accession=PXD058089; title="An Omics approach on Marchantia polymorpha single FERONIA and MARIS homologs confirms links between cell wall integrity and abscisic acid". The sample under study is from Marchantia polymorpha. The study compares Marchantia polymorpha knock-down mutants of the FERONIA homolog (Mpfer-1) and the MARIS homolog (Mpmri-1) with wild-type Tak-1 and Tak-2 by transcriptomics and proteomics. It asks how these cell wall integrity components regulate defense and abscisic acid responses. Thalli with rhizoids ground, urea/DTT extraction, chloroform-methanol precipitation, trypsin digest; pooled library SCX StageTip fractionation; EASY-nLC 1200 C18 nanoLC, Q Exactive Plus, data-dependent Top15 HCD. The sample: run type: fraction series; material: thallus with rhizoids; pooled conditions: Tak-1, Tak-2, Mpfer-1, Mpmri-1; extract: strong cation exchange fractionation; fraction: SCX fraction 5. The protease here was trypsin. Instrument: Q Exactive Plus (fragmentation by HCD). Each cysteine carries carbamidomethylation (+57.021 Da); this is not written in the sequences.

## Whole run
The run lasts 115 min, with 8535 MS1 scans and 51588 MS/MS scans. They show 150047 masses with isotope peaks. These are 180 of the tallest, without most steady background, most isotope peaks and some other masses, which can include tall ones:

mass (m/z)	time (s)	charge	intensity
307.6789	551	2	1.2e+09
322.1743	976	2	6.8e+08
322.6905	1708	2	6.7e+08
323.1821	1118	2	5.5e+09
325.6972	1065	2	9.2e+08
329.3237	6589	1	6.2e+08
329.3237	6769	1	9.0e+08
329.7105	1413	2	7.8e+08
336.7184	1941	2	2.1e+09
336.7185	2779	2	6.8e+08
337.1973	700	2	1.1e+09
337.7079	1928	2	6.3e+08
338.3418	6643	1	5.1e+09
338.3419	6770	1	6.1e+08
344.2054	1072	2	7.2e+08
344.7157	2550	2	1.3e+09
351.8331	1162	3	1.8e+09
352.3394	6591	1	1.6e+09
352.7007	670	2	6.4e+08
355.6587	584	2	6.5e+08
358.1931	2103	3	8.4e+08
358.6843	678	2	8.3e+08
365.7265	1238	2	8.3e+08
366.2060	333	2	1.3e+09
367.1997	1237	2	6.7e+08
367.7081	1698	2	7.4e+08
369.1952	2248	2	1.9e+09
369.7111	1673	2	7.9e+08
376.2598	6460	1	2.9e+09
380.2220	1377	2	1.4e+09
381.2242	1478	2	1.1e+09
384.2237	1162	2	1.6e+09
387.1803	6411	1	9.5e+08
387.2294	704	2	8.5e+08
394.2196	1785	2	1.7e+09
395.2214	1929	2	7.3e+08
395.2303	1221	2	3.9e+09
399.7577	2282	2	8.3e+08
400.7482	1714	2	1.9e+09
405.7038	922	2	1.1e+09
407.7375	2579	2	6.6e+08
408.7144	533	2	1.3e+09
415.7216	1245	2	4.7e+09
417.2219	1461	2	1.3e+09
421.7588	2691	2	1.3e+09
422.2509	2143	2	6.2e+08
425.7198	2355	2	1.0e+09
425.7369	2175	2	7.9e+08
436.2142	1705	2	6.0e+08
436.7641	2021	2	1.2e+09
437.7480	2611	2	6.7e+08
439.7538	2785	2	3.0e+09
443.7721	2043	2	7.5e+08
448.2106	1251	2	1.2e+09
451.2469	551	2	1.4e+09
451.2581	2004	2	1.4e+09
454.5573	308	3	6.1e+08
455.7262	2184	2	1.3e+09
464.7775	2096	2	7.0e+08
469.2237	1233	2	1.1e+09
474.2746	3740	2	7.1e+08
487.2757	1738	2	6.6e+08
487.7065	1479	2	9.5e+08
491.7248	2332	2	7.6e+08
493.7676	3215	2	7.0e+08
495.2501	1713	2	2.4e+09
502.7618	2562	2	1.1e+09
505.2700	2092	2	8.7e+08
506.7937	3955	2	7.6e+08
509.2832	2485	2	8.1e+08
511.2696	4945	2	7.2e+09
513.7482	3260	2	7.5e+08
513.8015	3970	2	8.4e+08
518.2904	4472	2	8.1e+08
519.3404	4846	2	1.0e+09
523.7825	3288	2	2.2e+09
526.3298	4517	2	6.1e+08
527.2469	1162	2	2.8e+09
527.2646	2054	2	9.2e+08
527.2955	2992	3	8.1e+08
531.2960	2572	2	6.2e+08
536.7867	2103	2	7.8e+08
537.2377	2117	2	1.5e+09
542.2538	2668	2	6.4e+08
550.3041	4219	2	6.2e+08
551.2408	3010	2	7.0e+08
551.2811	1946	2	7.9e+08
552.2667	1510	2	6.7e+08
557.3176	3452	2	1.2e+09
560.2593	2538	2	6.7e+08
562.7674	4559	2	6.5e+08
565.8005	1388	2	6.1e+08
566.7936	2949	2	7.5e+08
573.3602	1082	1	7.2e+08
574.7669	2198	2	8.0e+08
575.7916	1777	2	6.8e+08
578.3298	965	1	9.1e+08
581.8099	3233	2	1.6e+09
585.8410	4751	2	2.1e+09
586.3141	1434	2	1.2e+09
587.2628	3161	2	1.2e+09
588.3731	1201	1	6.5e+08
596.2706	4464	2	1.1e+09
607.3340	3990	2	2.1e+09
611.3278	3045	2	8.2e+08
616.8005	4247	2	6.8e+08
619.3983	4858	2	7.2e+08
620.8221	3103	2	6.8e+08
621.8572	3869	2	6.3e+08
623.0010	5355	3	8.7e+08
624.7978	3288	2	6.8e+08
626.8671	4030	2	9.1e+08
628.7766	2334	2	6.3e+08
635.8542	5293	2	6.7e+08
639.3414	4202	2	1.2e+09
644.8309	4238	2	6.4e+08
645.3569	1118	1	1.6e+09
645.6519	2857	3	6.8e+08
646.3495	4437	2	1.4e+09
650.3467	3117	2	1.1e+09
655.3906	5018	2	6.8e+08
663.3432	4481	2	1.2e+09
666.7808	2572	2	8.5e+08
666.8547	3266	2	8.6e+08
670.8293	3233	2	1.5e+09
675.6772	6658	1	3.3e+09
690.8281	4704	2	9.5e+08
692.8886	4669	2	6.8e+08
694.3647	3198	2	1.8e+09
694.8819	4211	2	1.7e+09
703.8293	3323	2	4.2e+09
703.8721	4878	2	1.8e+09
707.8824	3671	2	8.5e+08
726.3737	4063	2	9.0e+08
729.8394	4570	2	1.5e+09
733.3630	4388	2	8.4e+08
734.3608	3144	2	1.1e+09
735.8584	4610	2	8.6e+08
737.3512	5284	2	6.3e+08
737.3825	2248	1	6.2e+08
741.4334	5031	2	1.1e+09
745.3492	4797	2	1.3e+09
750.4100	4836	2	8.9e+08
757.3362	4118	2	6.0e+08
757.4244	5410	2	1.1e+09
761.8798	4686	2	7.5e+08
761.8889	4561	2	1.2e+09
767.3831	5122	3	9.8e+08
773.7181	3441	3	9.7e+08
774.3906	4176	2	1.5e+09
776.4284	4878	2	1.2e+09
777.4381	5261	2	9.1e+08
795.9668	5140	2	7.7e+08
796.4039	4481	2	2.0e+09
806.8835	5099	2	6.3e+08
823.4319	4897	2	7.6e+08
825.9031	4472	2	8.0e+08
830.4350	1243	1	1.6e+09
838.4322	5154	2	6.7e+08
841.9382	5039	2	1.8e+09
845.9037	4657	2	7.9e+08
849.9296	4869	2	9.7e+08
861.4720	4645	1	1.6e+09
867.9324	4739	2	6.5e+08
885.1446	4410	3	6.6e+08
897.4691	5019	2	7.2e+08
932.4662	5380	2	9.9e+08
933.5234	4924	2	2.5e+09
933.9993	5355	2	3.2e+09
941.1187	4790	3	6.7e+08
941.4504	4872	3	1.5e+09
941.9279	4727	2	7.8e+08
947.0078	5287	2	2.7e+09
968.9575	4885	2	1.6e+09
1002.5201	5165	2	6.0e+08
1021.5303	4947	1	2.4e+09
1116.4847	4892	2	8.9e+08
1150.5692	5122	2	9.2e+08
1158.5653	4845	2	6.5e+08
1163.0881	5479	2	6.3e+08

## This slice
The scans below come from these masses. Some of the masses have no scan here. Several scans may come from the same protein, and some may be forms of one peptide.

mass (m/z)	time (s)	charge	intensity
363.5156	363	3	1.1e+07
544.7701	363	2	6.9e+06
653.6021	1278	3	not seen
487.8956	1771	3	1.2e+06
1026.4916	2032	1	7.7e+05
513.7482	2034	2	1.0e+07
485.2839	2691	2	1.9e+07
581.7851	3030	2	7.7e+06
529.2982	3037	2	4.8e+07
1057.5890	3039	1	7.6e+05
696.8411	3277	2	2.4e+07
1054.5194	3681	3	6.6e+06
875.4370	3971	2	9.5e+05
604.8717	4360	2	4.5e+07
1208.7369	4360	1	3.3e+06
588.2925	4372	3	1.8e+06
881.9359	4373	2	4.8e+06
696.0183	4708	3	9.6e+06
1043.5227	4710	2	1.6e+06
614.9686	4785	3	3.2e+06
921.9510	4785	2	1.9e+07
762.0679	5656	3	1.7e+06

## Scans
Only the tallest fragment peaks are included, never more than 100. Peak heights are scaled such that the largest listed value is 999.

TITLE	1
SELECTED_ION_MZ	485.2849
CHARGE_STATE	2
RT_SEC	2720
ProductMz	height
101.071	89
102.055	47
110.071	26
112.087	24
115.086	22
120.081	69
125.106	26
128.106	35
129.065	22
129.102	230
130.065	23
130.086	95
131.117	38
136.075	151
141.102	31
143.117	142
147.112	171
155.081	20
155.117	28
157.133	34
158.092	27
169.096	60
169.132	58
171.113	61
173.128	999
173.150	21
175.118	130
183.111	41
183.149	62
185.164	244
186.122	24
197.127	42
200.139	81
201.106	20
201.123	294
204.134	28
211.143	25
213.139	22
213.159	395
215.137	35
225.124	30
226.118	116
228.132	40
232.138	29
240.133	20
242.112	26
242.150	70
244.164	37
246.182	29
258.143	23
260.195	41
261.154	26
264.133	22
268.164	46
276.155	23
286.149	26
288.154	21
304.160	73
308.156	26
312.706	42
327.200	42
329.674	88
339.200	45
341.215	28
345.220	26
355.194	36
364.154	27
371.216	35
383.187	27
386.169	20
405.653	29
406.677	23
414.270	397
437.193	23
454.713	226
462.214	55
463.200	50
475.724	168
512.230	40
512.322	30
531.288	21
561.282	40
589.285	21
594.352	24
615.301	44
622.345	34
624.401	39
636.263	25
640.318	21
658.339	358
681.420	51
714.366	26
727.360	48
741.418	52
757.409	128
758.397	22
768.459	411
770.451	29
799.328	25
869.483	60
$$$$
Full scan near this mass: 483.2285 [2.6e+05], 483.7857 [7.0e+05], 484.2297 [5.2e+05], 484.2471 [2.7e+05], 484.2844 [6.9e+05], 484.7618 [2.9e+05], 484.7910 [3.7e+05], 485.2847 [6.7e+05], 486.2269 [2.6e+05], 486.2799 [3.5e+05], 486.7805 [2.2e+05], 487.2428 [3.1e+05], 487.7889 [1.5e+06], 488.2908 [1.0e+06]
Labelled peaks: 147.112 [y1], 276.155 [y2], 462.214 [y4], 561.282 [y5], 658.339 [y6], 329.674 [y6^2], 757.409 [y7], 213.159 [b2], 129.102 [y1-H2O], 130.086 [y1-NH3], 258.143 [y2-H2O], 185.164 [a2], 512.230 [int PVGEE], 102.055 [imm(E)]
Best candidate: VLVPVGEEK (confidence 95%)

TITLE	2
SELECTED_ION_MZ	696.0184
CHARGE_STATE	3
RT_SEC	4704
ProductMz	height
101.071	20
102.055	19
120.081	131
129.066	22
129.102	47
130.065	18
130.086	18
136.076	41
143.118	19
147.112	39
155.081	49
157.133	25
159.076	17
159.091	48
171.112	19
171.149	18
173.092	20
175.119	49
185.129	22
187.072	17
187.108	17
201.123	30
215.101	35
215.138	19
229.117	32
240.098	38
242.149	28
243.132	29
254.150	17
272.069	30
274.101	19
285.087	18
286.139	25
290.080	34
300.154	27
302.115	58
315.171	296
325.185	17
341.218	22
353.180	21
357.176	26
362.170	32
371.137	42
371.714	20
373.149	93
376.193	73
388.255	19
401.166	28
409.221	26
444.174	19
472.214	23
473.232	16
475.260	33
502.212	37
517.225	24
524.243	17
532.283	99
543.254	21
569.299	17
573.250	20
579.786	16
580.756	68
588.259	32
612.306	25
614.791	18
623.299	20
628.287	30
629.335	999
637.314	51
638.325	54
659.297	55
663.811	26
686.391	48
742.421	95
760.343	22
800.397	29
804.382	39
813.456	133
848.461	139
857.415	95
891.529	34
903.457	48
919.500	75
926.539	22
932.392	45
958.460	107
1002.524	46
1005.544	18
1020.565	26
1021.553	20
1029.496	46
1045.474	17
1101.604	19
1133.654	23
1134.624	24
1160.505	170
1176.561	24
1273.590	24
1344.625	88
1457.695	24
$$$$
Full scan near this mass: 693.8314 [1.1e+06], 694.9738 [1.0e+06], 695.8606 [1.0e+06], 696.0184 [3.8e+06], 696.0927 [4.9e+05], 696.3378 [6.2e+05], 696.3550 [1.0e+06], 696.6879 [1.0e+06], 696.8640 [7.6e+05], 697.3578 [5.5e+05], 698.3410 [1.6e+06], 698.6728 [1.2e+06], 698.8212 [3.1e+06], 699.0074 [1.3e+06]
Labelled peaks: 175.119 [y1], 376.193 [y4], 475.260 [y5], 532.283 [y6], 629.335 [y7], 315.171 [y7^2], 742.421 [y8], 371.714 [y8^2], 813.456 [y9], 926.539 [y10], 517.225 [b5], 588.259 [b6], 659.297 [b7], 760.343 [b8], 932.392 [b10], 1045.474 [b11], 1160.505 [b12], 580.756 [b12^2], 1273.590 [b13], 1344.625 [b14], 612.306 [y7-NH3], 628.287 [b13-H2O^2], 663.811 [b14-H2O^2], 155.081 [int PG], 157.133 [int IA-CO], 159.076 [int TG], 173.092 [int AT], 185.129 [int IA], 187.072 [int DA], 201.123 [int DL-CO], 229.117 [int DL], 254.150 [int PGV], 274.101 [int TGD], 286.139 [int GDL], 300.154 [int DIA], 401.166 [int GDLD]
Best candidate: SKDADAATGDLDIAIPGVGSGR (confidence 99%)
Probable co-eluting peptide: VDFATGYIDYAR [z=2] - 215.101 [b2], 362.170 [b3], 409.221 [y3], 524.243 [y4], 800.397 [y6], 857.415 [y7], 958.460 [y8], 1029.496 [y9], 1176.561 [y10]

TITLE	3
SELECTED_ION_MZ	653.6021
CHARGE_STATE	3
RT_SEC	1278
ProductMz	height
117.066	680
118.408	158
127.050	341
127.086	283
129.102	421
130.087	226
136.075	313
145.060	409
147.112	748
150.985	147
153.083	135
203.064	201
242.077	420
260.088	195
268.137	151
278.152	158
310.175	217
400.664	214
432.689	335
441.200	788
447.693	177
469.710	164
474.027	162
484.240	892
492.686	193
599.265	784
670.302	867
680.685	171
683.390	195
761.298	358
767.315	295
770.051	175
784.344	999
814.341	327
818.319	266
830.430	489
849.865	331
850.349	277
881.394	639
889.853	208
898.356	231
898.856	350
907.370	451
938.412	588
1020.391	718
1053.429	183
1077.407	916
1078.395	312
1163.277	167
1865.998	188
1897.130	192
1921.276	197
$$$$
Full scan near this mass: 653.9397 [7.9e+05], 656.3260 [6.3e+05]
Labelled peaks: 147.112 [y1], 310.175 [y2], 484.240 [y4], 599.265 [y5], 670.302 [y6], 784.344 [y7], 881.394 [y8], 441.200 [y8^2], 938.412 [y9], 469.710 [y9^2], 1053.429 [y10], 814.341 [y15^2], 849.865 [y16^2], 907.370 [y17^2], 145.060 [b2], 260.088 [b3], 818.319 [b8], 1020.391 [b10], 1077.407 [b11], 129.102 [y1-H2O], 130.087 [y1-NH3], 767.315 [y7-NH3], 432.689 [y8-NH3^2], 898.356 [y17-H2O^2], 898.856 [y17-NH3^2], 127.050 [b2-H2O], 242.077 [b3-H2O], 400.664 [b8-H2O^2], 117.066 [a2], 203.064 [int SD], 136.075 [imm(Y)]
Best candidate: GSDADRDTSDGPNADSSYK as its M+1 isotope (confidence 90%)

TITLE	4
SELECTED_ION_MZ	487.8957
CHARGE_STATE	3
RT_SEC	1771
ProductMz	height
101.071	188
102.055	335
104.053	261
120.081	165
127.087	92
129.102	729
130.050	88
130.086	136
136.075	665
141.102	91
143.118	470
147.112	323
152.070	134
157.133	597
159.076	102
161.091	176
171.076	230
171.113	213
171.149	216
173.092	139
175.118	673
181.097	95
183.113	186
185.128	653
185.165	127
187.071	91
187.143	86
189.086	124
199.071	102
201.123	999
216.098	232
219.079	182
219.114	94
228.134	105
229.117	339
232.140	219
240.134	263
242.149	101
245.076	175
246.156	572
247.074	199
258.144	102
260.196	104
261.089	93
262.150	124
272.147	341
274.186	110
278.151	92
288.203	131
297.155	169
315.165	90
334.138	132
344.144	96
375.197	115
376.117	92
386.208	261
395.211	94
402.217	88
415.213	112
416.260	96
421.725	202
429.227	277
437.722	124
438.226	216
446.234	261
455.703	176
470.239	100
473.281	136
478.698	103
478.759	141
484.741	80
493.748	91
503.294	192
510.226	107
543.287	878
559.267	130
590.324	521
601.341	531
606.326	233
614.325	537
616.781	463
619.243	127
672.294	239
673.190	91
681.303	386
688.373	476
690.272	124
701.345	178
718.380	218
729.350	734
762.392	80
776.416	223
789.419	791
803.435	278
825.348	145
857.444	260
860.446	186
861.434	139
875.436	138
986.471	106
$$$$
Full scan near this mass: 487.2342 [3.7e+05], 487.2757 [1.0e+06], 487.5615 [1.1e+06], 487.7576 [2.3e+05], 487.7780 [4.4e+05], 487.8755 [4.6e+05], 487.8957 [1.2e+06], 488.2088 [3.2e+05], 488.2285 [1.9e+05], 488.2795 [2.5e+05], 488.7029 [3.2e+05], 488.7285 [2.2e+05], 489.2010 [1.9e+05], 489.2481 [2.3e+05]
Labelled peaks: 175.118 [y1], 246.156 [y2], 375.197 [y3], 446.234 [y4], 543.287 [y5], 272.147 [y5^2], 614.325 [y6], 729.350 [y7], 857.444 [y8], 429.227 [y8^2], 493.748 [y9^2], 559.267 [y10^2], 616.781 [y11^2], 681.303 [y12^2], 229.117 [b2], 344.144 [b3], 484.741 [y9-H2O^2], 672.294 [y12-H2O^2], 201.123 [a2], 240.134 [int APA], 315.165 [int KDA], 376.117 [int EDM], 102.055 [imm(E)], 104.053 [imm(M)]
Best candidate: VEDMEKDAPAEAR as its M+1 isotope (confidence 99%)

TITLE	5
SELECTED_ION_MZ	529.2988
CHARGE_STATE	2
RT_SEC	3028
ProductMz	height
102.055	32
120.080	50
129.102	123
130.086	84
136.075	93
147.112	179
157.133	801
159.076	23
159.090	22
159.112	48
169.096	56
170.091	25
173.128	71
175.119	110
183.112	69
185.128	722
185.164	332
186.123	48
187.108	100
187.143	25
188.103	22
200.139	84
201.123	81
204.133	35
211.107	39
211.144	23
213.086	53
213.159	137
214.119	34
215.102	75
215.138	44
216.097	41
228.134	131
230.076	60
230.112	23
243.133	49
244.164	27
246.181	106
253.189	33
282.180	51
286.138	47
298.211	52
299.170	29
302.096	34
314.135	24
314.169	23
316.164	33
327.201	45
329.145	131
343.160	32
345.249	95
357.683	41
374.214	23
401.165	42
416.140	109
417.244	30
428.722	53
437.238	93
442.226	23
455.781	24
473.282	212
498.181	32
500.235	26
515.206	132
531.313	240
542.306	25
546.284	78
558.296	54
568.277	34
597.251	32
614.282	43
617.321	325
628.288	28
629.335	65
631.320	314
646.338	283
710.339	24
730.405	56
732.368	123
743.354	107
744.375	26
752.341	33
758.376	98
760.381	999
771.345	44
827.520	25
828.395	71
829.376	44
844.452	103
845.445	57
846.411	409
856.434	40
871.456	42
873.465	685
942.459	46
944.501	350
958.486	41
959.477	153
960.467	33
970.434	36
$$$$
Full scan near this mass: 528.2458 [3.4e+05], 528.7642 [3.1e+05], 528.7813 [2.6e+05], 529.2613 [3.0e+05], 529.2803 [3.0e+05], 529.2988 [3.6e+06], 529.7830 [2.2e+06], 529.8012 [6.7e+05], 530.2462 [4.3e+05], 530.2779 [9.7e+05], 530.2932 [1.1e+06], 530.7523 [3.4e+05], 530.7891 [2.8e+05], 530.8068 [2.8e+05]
Labelled peaks: 147.112 [y1], 246.181 [y2], 345.249 [y3], 531.313 [y5], 646.338 [y6], 760.381 [y7], 873.465 [y8], 437.238 [y8^2], 944.501 [y9], 185.128 [b2], 298.211 [b3], 129.102 [y1-H2O], 130.086 [y1-NH3], 743.354 [y7-NH3], 856.434 [y8-NH3], 428.722 [y8-NH3^2], 157.133 [a2], 200.139 [int IN-CO], 228.134 [int IN], 230.076 [int ND], 286.138 [int GEV], 299.170 [int AIN], 302.096 [int DGE], 343.160 [int IND], 401.165 [int DGEV], 416.140 [int NDGE], 102.055 [imm(E)]
Best candidate: LAINDGEVVK (confidence 99%)
Probable co-eluting peptide: VDNIAELER [z=2] - 175.119 [y1], 215.102 [b2], 329.145 [b3], 417.244 [y3], 442.226 [b4], 546.284 [y4], 617.321 [y5], 730.405 [y6], 844.452 [y7], 959.477 [y8]

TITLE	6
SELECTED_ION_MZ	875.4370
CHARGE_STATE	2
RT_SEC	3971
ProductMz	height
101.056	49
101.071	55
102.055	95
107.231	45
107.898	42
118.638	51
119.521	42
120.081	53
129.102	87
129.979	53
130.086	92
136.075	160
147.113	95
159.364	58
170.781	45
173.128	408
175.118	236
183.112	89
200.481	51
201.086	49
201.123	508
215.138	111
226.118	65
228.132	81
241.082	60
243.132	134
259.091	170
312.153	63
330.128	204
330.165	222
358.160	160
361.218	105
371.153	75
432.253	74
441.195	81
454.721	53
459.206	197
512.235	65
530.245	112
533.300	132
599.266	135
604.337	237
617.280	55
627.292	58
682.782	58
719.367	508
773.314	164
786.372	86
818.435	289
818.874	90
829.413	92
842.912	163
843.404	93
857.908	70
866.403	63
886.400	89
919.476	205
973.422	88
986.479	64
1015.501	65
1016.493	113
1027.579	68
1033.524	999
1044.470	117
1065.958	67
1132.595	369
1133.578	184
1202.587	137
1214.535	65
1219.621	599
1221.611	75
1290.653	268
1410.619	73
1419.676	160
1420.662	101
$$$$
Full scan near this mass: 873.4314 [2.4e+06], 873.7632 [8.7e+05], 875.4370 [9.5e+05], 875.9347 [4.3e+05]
Labelled peaks: 175.118 [y1], 361.218 [y3], 432.253 [y4], 533.300 [y5], 604.337 [y6], 719.367 [y7], 818.435 [y8], 919.476 [y9], 1033.524 [y10], 1132.595 [y11], 1219.621 [y12], 1290.653 [y13], 201.123 [b2], 330.165 [b3], 459.206 [b4], 530.245 [b5], 617.280 [b6], 1015.501 [y10-H2O], 1016.493 [y10-NH3], 1202.587 [y12-NH3], 183.112 [b2-H2O], 312.153 [b3-H2O], 441.195 [b4-H2O], 512.235 [b5-H2O], 599.266 [b6-H2O], 173.128 [a2], 201.086 [int EA], 215.138 [int LE-CO], 241.082 [int EE-H2O], 243.132 [int LE], 259.091 [int EE], 330.128 [int EEA], 102.055 [imm(E)]
Best candidate: SLEEASVNTVDATASVR as its M+1 isotope (confidence 99%)

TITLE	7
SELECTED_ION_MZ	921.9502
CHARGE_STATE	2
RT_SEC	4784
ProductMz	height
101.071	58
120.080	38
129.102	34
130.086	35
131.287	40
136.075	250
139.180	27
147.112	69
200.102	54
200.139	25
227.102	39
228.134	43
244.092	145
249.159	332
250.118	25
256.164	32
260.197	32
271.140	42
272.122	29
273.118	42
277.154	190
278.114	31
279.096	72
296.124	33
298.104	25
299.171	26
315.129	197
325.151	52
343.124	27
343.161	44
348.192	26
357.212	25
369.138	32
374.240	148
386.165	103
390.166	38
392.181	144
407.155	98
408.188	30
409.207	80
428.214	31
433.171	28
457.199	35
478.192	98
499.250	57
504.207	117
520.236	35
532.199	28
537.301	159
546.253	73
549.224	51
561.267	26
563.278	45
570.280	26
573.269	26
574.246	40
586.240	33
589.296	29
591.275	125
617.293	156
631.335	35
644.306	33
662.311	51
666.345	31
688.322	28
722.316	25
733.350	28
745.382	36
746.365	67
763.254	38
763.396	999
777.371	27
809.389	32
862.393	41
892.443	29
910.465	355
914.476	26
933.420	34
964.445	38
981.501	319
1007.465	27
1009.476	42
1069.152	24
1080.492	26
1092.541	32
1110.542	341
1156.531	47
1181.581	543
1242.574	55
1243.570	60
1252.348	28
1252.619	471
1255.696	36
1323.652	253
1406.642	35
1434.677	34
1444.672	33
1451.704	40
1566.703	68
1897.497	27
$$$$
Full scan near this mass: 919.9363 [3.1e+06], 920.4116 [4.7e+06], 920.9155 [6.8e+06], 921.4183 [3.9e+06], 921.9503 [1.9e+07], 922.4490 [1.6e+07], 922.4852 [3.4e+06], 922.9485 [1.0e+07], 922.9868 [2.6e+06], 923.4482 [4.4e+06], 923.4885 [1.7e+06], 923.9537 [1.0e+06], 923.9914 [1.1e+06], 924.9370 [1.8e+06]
Labelled peaks: 147.112 [y1], 260.197 [y2], 374.240 [y3], 537.301 [y4], 666.345 [y5], 763.396 [y6], 910.465 [y7], 981.501 [y8], 1110.542 [y9], 1181.581 [y10], 1252.619 [y11], 1323.652 [y12], 1451.704 [y13], 277.154 [b2], 392.181 [b3], 520.236 [b4], 591.275 [b5], 662.311 [b6], 733.350 [b7], 862.393 [b8], 933.420 [b9], 1080.492 [b10], 129.102 [y1-H2O], 130.086 [y1-NH3], 357.212 [y3-NH3], 745.382 [y6-H2O], 746.365 [y6-NH3], 1092.541 [y9-H2O], 1434.677 [y13-NH3], 573.269 [b5-H2O], 574.246 [b5-NH3], 644.306 [b6-H2O], 249.159 [a2], 563.278 [a5], 200.102 [int QA], 200.139 [int NL-CO], 227.102 [int PE], 228.134 [int NL], 244.092 [int DQ], 250.118 [int YN-CO], 271.140 [int QAA], 272.122 [int AAE], 278.114 [int YN], 279.096 [int YD], 315.129 [int DQA], 343.161 [int AAAE], 386.165 [int DQAA], 390.166 [int PEY], 407.155 [int YDQ], 478.192 [int YDQA], 504.207 [int PEYN], 617.293 [int PEYNL], 101.071 [imm(Q)], 120.080 [imm(F)], 136.075 [imm(Y)]
Best candidate: LYDQAAAEAFPEYNLK (confidence 99%)

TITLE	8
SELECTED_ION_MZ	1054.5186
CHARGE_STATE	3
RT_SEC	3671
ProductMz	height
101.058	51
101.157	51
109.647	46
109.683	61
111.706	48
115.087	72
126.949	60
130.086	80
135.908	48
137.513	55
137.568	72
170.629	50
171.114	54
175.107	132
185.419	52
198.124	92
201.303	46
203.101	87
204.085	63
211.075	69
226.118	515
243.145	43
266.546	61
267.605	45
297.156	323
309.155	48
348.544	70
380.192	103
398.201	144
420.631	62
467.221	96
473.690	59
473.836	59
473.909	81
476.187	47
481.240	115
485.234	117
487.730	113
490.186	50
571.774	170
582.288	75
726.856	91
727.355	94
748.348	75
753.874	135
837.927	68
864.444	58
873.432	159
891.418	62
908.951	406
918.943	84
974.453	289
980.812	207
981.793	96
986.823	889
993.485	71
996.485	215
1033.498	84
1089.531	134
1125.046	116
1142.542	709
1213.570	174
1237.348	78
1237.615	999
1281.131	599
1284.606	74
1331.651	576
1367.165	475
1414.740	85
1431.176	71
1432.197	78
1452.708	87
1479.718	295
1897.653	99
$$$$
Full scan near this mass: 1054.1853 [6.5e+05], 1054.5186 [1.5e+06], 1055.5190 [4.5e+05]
Labelled peaks: 748.348 [y7], 974.453 [y9], 487.730 [y9^2], 1142.542 [y11], 571.774 [y11^2], 1213.570 [y12], 1284.606 [y13], 1452.708 [y15], 726.856 [y15^2], 996.485 [y20^2], 1089.531 [y21^2], 1125.046 [y22^2], 1237.615 [y24^2], 1281.131 [y25^2], 1331.651 [y26^2], 1367.165 [y27^2], 1431.176 [y28^2], 986.823 [y29^3], 203.101 [b2], 1479.718 [b14], 481.240 [b5-H2O], 582.288 [b6-H2O], 175.107 [a2], 198.124 [int PQ-CO], 226.118 [int PQ], 297.156 [int PQA], 398.201 [int TPQA], 485.234 [int PQATS], 727.355 [y15^2 iso1]
Best candidate: TTPQATSPQAWRPGQTPAAAPAPEAGQETSR as its M+1 isotope (confidence 99%)

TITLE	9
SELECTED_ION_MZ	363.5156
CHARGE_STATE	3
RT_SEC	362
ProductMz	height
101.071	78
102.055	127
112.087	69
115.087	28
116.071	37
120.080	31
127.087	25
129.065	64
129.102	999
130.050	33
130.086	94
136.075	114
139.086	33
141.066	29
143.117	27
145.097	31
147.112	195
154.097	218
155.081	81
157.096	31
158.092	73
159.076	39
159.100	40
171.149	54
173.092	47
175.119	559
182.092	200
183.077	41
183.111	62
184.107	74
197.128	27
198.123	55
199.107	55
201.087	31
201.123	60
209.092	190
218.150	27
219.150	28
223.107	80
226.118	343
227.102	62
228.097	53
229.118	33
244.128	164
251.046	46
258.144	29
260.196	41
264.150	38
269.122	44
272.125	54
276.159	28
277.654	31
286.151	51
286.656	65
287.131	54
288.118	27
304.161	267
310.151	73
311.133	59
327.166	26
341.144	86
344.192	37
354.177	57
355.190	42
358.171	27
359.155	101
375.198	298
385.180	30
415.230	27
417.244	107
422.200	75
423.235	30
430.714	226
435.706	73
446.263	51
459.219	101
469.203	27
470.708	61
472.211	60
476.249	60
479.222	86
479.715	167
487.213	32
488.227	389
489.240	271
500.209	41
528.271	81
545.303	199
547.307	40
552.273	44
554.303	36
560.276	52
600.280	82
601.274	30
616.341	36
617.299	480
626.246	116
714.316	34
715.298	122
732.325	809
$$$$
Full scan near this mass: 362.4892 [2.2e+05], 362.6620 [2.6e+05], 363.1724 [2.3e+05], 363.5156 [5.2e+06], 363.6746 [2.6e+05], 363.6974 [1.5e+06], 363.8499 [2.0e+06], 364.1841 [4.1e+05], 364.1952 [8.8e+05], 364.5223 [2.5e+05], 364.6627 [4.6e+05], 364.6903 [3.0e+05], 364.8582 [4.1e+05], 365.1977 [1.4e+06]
Labelled peaks: 175.119 [y1], 304.161 [y2], 375.198 [y3], 489.240 [y4], 560.276 [y5], 617.299 [y6], 732.325 [y7], 430.714 [y8^2], 488.227 [y9^2], 229.118 [b2], 158.092 [y1-NH3], 286.151 [y2-H2O], 287.131 [y2-NH3], 358.171 [y3-NH3], 472.211 [y4-NH3], 714.316 [y7-H2O], 715.298 [y7-NH3], 422.200 [y8-NH3^2], 479.222 [y9-H2O^2], 479.715 [y9-NH3^2], 201.123 [a2], 101.071 [int GA-CO], 129.065 [int GA], 173.092 [int AE-CO], 183.077 [int AE-H2O], 201.087 [int AE], 244.128 [int DK], 359.155 [int DKD], 102.055 [imm(E)], 112.087 [imm(R-NH3)]
Best candidate: IDKDGANAER (confidence 99%)

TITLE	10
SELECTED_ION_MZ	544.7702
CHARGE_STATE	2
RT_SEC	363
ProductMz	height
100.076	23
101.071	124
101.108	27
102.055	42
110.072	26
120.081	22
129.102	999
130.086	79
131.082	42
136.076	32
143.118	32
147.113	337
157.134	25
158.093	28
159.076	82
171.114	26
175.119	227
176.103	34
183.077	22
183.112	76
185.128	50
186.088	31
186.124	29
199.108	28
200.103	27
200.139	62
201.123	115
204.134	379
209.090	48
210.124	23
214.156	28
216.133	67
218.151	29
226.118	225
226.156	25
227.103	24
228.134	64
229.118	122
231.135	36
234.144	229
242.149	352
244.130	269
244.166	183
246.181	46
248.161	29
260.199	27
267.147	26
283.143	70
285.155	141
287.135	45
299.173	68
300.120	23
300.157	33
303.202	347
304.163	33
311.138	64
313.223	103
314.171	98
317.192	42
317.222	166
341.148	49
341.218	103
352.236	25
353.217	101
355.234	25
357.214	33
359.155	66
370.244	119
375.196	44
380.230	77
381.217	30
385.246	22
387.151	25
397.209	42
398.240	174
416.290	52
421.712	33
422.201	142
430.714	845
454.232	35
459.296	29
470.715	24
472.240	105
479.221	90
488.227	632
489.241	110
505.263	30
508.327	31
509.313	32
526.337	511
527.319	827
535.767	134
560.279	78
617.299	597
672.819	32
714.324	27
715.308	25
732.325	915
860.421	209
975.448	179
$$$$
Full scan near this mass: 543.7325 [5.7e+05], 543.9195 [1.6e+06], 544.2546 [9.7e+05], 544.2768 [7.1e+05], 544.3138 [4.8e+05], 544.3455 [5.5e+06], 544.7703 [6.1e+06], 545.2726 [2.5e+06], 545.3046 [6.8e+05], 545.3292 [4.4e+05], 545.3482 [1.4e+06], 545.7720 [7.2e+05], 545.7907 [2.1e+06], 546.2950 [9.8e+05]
Same neutral mass as scan 9, in a different charge state and at about the same time. Shared peaks include that scan's y2, y3, y4, y5, y6, y7, y8^2 and y9^2.
Labelled peaks: 175.119 [y1], 304.163 [y2], 375.196 [y3], 489.241 [y4], 560.279 [y5], 617.299 [y6], 732.325 [y7], 860.421 [y8], 430.714 [y8^2], 975.448 [y9], 488.227 [y9^2], 229.118 [b2], 357.214 [b3], 472.240 [b4], 158.093 [y1-NH3], 287.135 [y2-NH3], 421.712 [y8-H2O^2], 422.201 [y8-NH3^2], 479.221 [y9-H2O^2], 454.232 [b4-H2O], 201.123 [a2], 535.767 [p-H2O^2], 359.155 [int DKD], 101.108 [imm(K)], 102.055 [imm(E)]
Best candidate: IDKDGANAER (confidence 99%)

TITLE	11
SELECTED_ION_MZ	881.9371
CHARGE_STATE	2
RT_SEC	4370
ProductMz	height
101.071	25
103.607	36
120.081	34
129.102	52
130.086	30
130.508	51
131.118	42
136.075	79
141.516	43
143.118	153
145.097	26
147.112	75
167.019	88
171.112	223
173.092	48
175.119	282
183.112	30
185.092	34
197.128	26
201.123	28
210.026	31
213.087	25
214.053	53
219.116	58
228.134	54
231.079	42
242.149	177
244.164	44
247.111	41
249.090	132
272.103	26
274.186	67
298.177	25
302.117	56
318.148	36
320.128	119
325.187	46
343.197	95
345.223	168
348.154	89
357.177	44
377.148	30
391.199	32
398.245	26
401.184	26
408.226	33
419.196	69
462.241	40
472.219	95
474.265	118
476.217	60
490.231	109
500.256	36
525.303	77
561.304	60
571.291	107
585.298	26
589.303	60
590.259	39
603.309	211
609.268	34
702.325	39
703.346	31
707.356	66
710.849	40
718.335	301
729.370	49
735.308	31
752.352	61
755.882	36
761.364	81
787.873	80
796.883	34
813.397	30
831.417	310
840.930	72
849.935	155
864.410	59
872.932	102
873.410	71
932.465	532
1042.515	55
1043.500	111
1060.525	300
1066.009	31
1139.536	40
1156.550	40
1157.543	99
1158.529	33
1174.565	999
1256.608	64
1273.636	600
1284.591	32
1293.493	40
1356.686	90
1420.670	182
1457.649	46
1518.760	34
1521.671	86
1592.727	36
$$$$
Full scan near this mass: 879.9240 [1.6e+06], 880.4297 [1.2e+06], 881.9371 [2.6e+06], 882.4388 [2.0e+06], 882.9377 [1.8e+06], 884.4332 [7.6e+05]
Labelled peaks: 175.119 [y1], 274.186 [y2], 345.223 [y3], 474.265 [y4], 603.309 [y5], 718.335 [y6], 1060.525 [y9], 1174.565 [y10], 1273.636 [y11], 1420.670 [y12], 761.364 [y13^2], 796.883 [y14^2], 171.112 [b2], 242.149 [b3], 343.197 [b4], 490.231 [b5], 589.303 [b6], 703.346 [b7], 585.298 [y5-H2O], 1042.515 [y9-H2O], 1043.500 [y9-NH3], 1156.550 [y10-H2O], 1157.543 [y10-NH3], 1256.608 [y11-NH3], 702.325 [y12-NH3^2], 752.352 [y13-H2O^2], 787.873 [y14-H2O^2], 325.187 [b4-H2O], 472.219 [b5-H2O], 525.303 [b6-CH4SO], 571.291 [b6-H2O], 813.397 [b8-H2O], 143.118 [a2], 561.304 [a6], 849.935 [p-CH4SO^2], 872.932 [p-H2O^2], 873.410 [p-NH3^2], 145.097 [int AT-CO], 173.092 [int AT], 219.116 [int M(ox)V-CO], 231.079 [int TM(ox)-H2O], 247.111 [int M(ox)V], 249.090 [int TM(ox)], 302.117 [int ATM(ox)-H2O], 320.128 [int ATM(ox)], 419.196 [int ATM(ox)V], 101.071 [imm(Q)]
Best candidate: GIATM(ox)VNQTLDEEAVR (confidence 99%)

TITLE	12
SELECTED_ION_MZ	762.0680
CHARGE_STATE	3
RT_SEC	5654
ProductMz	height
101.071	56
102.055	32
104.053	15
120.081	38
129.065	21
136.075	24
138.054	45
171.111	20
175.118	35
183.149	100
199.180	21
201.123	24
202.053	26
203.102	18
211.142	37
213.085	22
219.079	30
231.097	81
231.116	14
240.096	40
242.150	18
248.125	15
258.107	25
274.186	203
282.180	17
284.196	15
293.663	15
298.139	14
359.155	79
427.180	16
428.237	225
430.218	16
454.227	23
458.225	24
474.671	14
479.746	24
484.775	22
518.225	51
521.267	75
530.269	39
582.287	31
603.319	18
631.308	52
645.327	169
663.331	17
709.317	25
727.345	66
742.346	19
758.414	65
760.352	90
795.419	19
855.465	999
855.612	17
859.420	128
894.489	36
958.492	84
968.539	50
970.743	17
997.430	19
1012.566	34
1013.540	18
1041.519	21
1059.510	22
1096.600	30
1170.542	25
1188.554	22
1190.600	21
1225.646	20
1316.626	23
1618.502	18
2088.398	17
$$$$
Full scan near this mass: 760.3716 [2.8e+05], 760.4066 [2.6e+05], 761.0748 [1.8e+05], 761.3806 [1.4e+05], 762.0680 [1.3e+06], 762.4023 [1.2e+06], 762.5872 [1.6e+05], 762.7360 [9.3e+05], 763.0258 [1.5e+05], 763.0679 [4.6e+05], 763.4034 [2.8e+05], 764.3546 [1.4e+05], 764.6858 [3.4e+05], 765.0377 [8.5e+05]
Labelled peaks: 175.118 [y1], 274.186 [y2], 645.327 [y6], 758.414 [y7], 855.465 [y8], 428.237 [y8^2], 968.539 [y9], 484.775 [y9^2], 1096.600 [y10], 1225.646 [y11], 219.079 [b2], 518.225 [b5], 631.308 [b6], 760.352 [b7], 859.420 [b8], 958.492 [b9], 1316.626 [b12], 454.227 [b5-CH4SO], 742.346 [b7-H2O], 795.419 [b8-CH4SO], 894.489 [b9-CH4SO], 1041.519 [b10-H2O], 603.319 [a6], 171.111 [int GL], 183.149 [int IP-CO], 201.123 [int VT], 203.102 [int TE-CO], 211.142 [int IP], 213.085 [int TE-H2O], 231.097 [int TE], 240.096 [int EQ-H2O], 242.150 [int QI], 258.107 [int EQ], 284.196 [int GLL], 359.155 [int TEQ], 458.225 [int VTEQ], 582.287 [int PIGQAD], 101.071 [imm(Q)], 102.055 [imm(E)], 104.053 [imm(M)]
Best candidate: AM(ox)EGLLEVVTEQIPIGQADVR (confidence 99%)

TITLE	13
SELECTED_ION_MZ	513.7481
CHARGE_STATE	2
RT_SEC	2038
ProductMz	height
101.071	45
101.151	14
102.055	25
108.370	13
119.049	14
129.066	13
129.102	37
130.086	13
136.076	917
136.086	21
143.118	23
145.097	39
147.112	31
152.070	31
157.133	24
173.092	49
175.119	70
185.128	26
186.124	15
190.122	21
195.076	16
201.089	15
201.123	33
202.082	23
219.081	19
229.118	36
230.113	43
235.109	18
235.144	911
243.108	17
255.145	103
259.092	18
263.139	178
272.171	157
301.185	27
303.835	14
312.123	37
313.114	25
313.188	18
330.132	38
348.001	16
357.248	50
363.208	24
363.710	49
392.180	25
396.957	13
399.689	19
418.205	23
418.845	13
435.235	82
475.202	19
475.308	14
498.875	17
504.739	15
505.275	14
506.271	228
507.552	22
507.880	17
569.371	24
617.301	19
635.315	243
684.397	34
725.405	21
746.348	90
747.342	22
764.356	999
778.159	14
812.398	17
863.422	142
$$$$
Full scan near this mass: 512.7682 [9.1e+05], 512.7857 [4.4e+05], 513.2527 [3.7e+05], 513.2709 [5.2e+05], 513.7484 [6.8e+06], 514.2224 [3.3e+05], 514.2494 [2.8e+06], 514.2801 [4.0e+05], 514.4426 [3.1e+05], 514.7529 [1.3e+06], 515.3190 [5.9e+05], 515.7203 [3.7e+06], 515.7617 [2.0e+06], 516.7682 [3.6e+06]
Labelled peaks: 175.119 [y1], 272.171 [y2], 435.235 [y3], 506.271 [y4], 635.315 [y5], 764.356 [y6], 863.422 [y7], 263.139 [b2], 392.180 [b3], 255.145 [y2-NH3], 418.205 [y3-NH3], 617.301 [y5-H2O], 746.348 [y6-H2O], 235.144 [a2], 504.739 [p-H2O^2], 173.092 [int EA-CO], 201.089 [int EA], 201.123 [int VE-CO], 229.118 [int VE], 235.109 [int AY], 259.092 [int EE], 102.055 [imm(E)], 136.076 [imm(Y)]
Best candidate: YVEEAYPR (confidence 99%)

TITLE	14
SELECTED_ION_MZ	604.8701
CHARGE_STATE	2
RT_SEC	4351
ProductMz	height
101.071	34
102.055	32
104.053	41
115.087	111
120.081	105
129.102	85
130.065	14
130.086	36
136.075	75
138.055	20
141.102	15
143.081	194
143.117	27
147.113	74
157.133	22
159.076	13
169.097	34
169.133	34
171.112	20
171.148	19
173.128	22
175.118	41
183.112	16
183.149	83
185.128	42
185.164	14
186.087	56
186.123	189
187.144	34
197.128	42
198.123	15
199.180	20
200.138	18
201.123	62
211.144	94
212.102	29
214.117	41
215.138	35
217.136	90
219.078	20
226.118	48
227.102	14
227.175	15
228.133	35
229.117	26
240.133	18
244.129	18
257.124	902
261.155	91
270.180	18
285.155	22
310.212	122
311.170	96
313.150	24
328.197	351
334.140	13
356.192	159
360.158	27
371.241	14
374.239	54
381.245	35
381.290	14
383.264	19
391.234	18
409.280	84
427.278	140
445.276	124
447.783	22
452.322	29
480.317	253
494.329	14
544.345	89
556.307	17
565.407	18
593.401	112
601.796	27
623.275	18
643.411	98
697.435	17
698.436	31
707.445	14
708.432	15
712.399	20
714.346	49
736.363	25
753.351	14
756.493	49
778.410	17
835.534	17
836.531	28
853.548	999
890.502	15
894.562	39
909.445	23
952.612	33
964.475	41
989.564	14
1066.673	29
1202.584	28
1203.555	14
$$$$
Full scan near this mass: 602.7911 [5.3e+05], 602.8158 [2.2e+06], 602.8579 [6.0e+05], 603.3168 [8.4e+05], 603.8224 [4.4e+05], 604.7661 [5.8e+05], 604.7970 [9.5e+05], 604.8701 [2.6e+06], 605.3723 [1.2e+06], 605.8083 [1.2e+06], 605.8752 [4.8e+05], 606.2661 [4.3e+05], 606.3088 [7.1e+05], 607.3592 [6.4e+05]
Labelled peaks: 147.113 [y1], 261.155 [y2], 374.239 [y3], 445.276 [y4], 544.345 [y5], 643.411 [y6], 756.493 [y7], 853.548 [y8], 427.278 [y8^2], 952.612 [y9], 143.081 [b2], 257.124 [b3], 356.192 [b4], 129.102 [y1-H2O], 130.086 [y1-NH3], 244.129 [y2-NH3], 115.087 [a2], 328.197 [a4], 143.117 [int VA-CO], 157.133 [int AI-CO], 169.133 [int VP-CO], 171.112 [int VA], 183.149 [int PI-CO], 185.128 [int AI], 186.087 [int AN], 186.123 [int NV-CO], 197.128 [int VP], 200.138 [int IN-CO], 211.144 [int PI], 214.117 [int NV], 228.133 [int IN], 270.180 [int VVA], 285.155 [int ANV], 310.212 [int VPI], 311.170 [int NVP], 383.264 [int IVVA], 409.280 [int VPIV], 480.317 [int PIVVA], 593.401 [int PIVVAI]
Best candidate: AANVPIVVAINK (confidence 99%)

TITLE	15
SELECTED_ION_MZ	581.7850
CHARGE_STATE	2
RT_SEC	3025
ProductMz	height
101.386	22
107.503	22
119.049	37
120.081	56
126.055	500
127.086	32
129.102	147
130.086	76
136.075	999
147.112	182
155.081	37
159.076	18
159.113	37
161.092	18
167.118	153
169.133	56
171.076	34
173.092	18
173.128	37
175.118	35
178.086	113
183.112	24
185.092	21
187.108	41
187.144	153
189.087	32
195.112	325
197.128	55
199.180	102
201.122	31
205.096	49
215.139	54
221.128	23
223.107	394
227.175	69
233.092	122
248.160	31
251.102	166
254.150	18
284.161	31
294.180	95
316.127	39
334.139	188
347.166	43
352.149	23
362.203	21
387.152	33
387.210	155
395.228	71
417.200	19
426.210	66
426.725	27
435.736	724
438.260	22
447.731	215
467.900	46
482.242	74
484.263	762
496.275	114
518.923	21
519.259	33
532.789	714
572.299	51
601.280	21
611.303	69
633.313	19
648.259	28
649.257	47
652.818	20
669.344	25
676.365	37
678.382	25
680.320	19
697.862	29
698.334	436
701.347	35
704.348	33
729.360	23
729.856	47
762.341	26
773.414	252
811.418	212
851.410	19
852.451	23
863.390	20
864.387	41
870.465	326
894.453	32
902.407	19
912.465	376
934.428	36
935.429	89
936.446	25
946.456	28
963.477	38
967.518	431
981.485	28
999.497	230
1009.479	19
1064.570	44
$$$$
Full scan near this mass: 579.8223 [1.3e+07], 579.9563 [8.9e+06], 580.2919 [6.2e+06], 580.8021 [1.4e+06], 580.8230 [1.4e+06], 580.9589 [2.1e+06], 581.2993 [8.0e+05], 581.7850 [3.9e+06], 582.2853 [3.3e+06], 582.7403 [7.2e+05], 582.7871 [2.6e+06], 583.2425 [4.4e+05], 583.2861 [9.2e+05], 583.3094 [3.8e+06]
Labelled peaks: 147.112 [y1], 294.180 [y2], 395.228 [y3], 496.275 [y4], 611.303 [y5], 698.334 [y6], 811.418 [y7], 912.465 [y8], 999.497 [y9], 251.102 [b2], 352.149 [b3], 129.102 [y1-H2O], 130.086 [y1-NH3], 680.320 [y6-H2O], 894.453 [y8-H2O], 447.731 [y8-H2O^2], 981.485 [y9-H2O], 233.092 [b2-H2O], 334.139 [b3-H2O], 223.107 [a2], 417.200 [int TLSD], 120.081 [imm(F)], 136.075 [imm(Y)]
Best candidate: YSTLSDTTFK (confidence 99%)

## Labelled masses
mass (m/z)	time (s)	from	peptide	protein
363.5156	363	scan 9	IDKDGANAER	Translation initiation factor IF-2, chloroplastic (A0A176WQT9)
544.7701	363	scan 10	IDKDGANAER	Translation initiation factor IF-2, chloroplastic (A0A176WQT9)
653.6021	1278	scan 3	GSDADRDTSDGPNADSSYK as its M+1 isotope	Translation initiation factor IF-2, chloroplastic (A0A176WQT9)
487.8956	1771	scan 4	VEDMEKDAPAEAR as its M+1 isotope	Translation initiation factor IF-2, chloroplastic (A0A176WQT9)
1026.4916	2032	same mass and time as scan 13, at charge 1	YVEEAYPR	F-actin-capping protein subunit alpha (A0A176WLY1)
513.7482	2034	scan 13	YVEEAYPR	F-actin-capping protein subunit alpha (A0A176WLY1)
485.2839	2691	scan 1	VLVPVGEEK	Translation initiation factor IF-2, chloroplastic (A0A176WQT9)
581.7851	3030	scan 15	YSTLSDTTFK	F-actin-capping protein subunit alpha (A0A176WLY1)
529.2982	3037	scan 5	LAINDGEVVK	Translation initiation factor IF-2, chloroplastic (A0A176WQT9)
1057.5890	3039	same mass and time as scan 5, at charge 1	LAINDGEVVK	Translation initiation factor IF-2, chloroplastic (A0A176WQT9)
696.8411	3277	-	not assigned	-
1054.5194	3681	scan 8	TTPQATSPQAWRPGQTPAAAPAPEAGQETSR as its M+1 isotope	Translation initiation factor IF-2, chloroplastic (A0A176WQT9)
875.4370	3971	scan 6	SLEEASVNTVDATASVR as its M+1 isotope	Translation initiation factor IF-2, chloroplastic (A0A176WQT9)
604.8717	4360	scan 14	AANVPIVVAINK	Translation initiation factor IF-2, chloroplastic (A0A176WQT9)
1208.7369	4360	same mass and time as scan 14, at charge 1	AANVPIVVAINK	Translation initiation factor IF-2, chloroplastic (A0A176WQT9)
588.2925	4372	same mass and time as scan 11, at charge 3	GIATM(ox)VNQTLDEEAVR	Translation initiation factor IF-2, chloroplastic (A0A176WQT9)
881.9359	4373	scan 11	GIATM(ox)VNQTLDEEAVR	Translation initiation factor IF-2, chloroplastic (A0A176WQT9)
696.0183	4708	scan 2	SKDADAATGDLDIAIPGVGSGR	Translation initiation factor IF-2, chloroplastic (A0A176WQT9)
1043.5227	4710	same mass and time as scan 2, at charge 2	SKDADAATGDLDIAIPGVGSGR	Translation initiation factor IF-2, chloroplastic (A0A176WQT9)
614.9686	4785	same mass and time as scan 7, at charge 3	LYDQAAAEAFPEYNLK	F-actin-capping protein subunit alpha (A0A176WLY1)
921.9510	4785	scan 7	LYDQAAAEAFPEYNLK	F-actin-capping protein subunit alpha (A0A176WLY1)
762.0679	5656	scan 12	AM(ox)EGLLEVVTEQIPIGQADVR	Translation initiation factor IF-2, chloroplastic (A0A176WQT9)

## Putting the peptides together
- Scans 1, 2, 3, 4, 5, 6, 8, 9, 10, 11, 12 and 14: 11 peptides of Translation initiation factor IF-2, chloroplastic (AXG93_2189s1110, A0A176WQT9). These scans cover residues 209-227, 252-264, 280-310, 418-439, 484-493, 499-514, 597-605, 656-677, 957-977 and 1063-1079 of its 1081 residues.
- Scans 7, 13 and 15: 3 peptides of F-actin-capping protein subunit alpha (AXG93_4689s1380, A0A176WLY1). These scans cover residues 51-66, 176-183 and 300-309 of its 355 residues.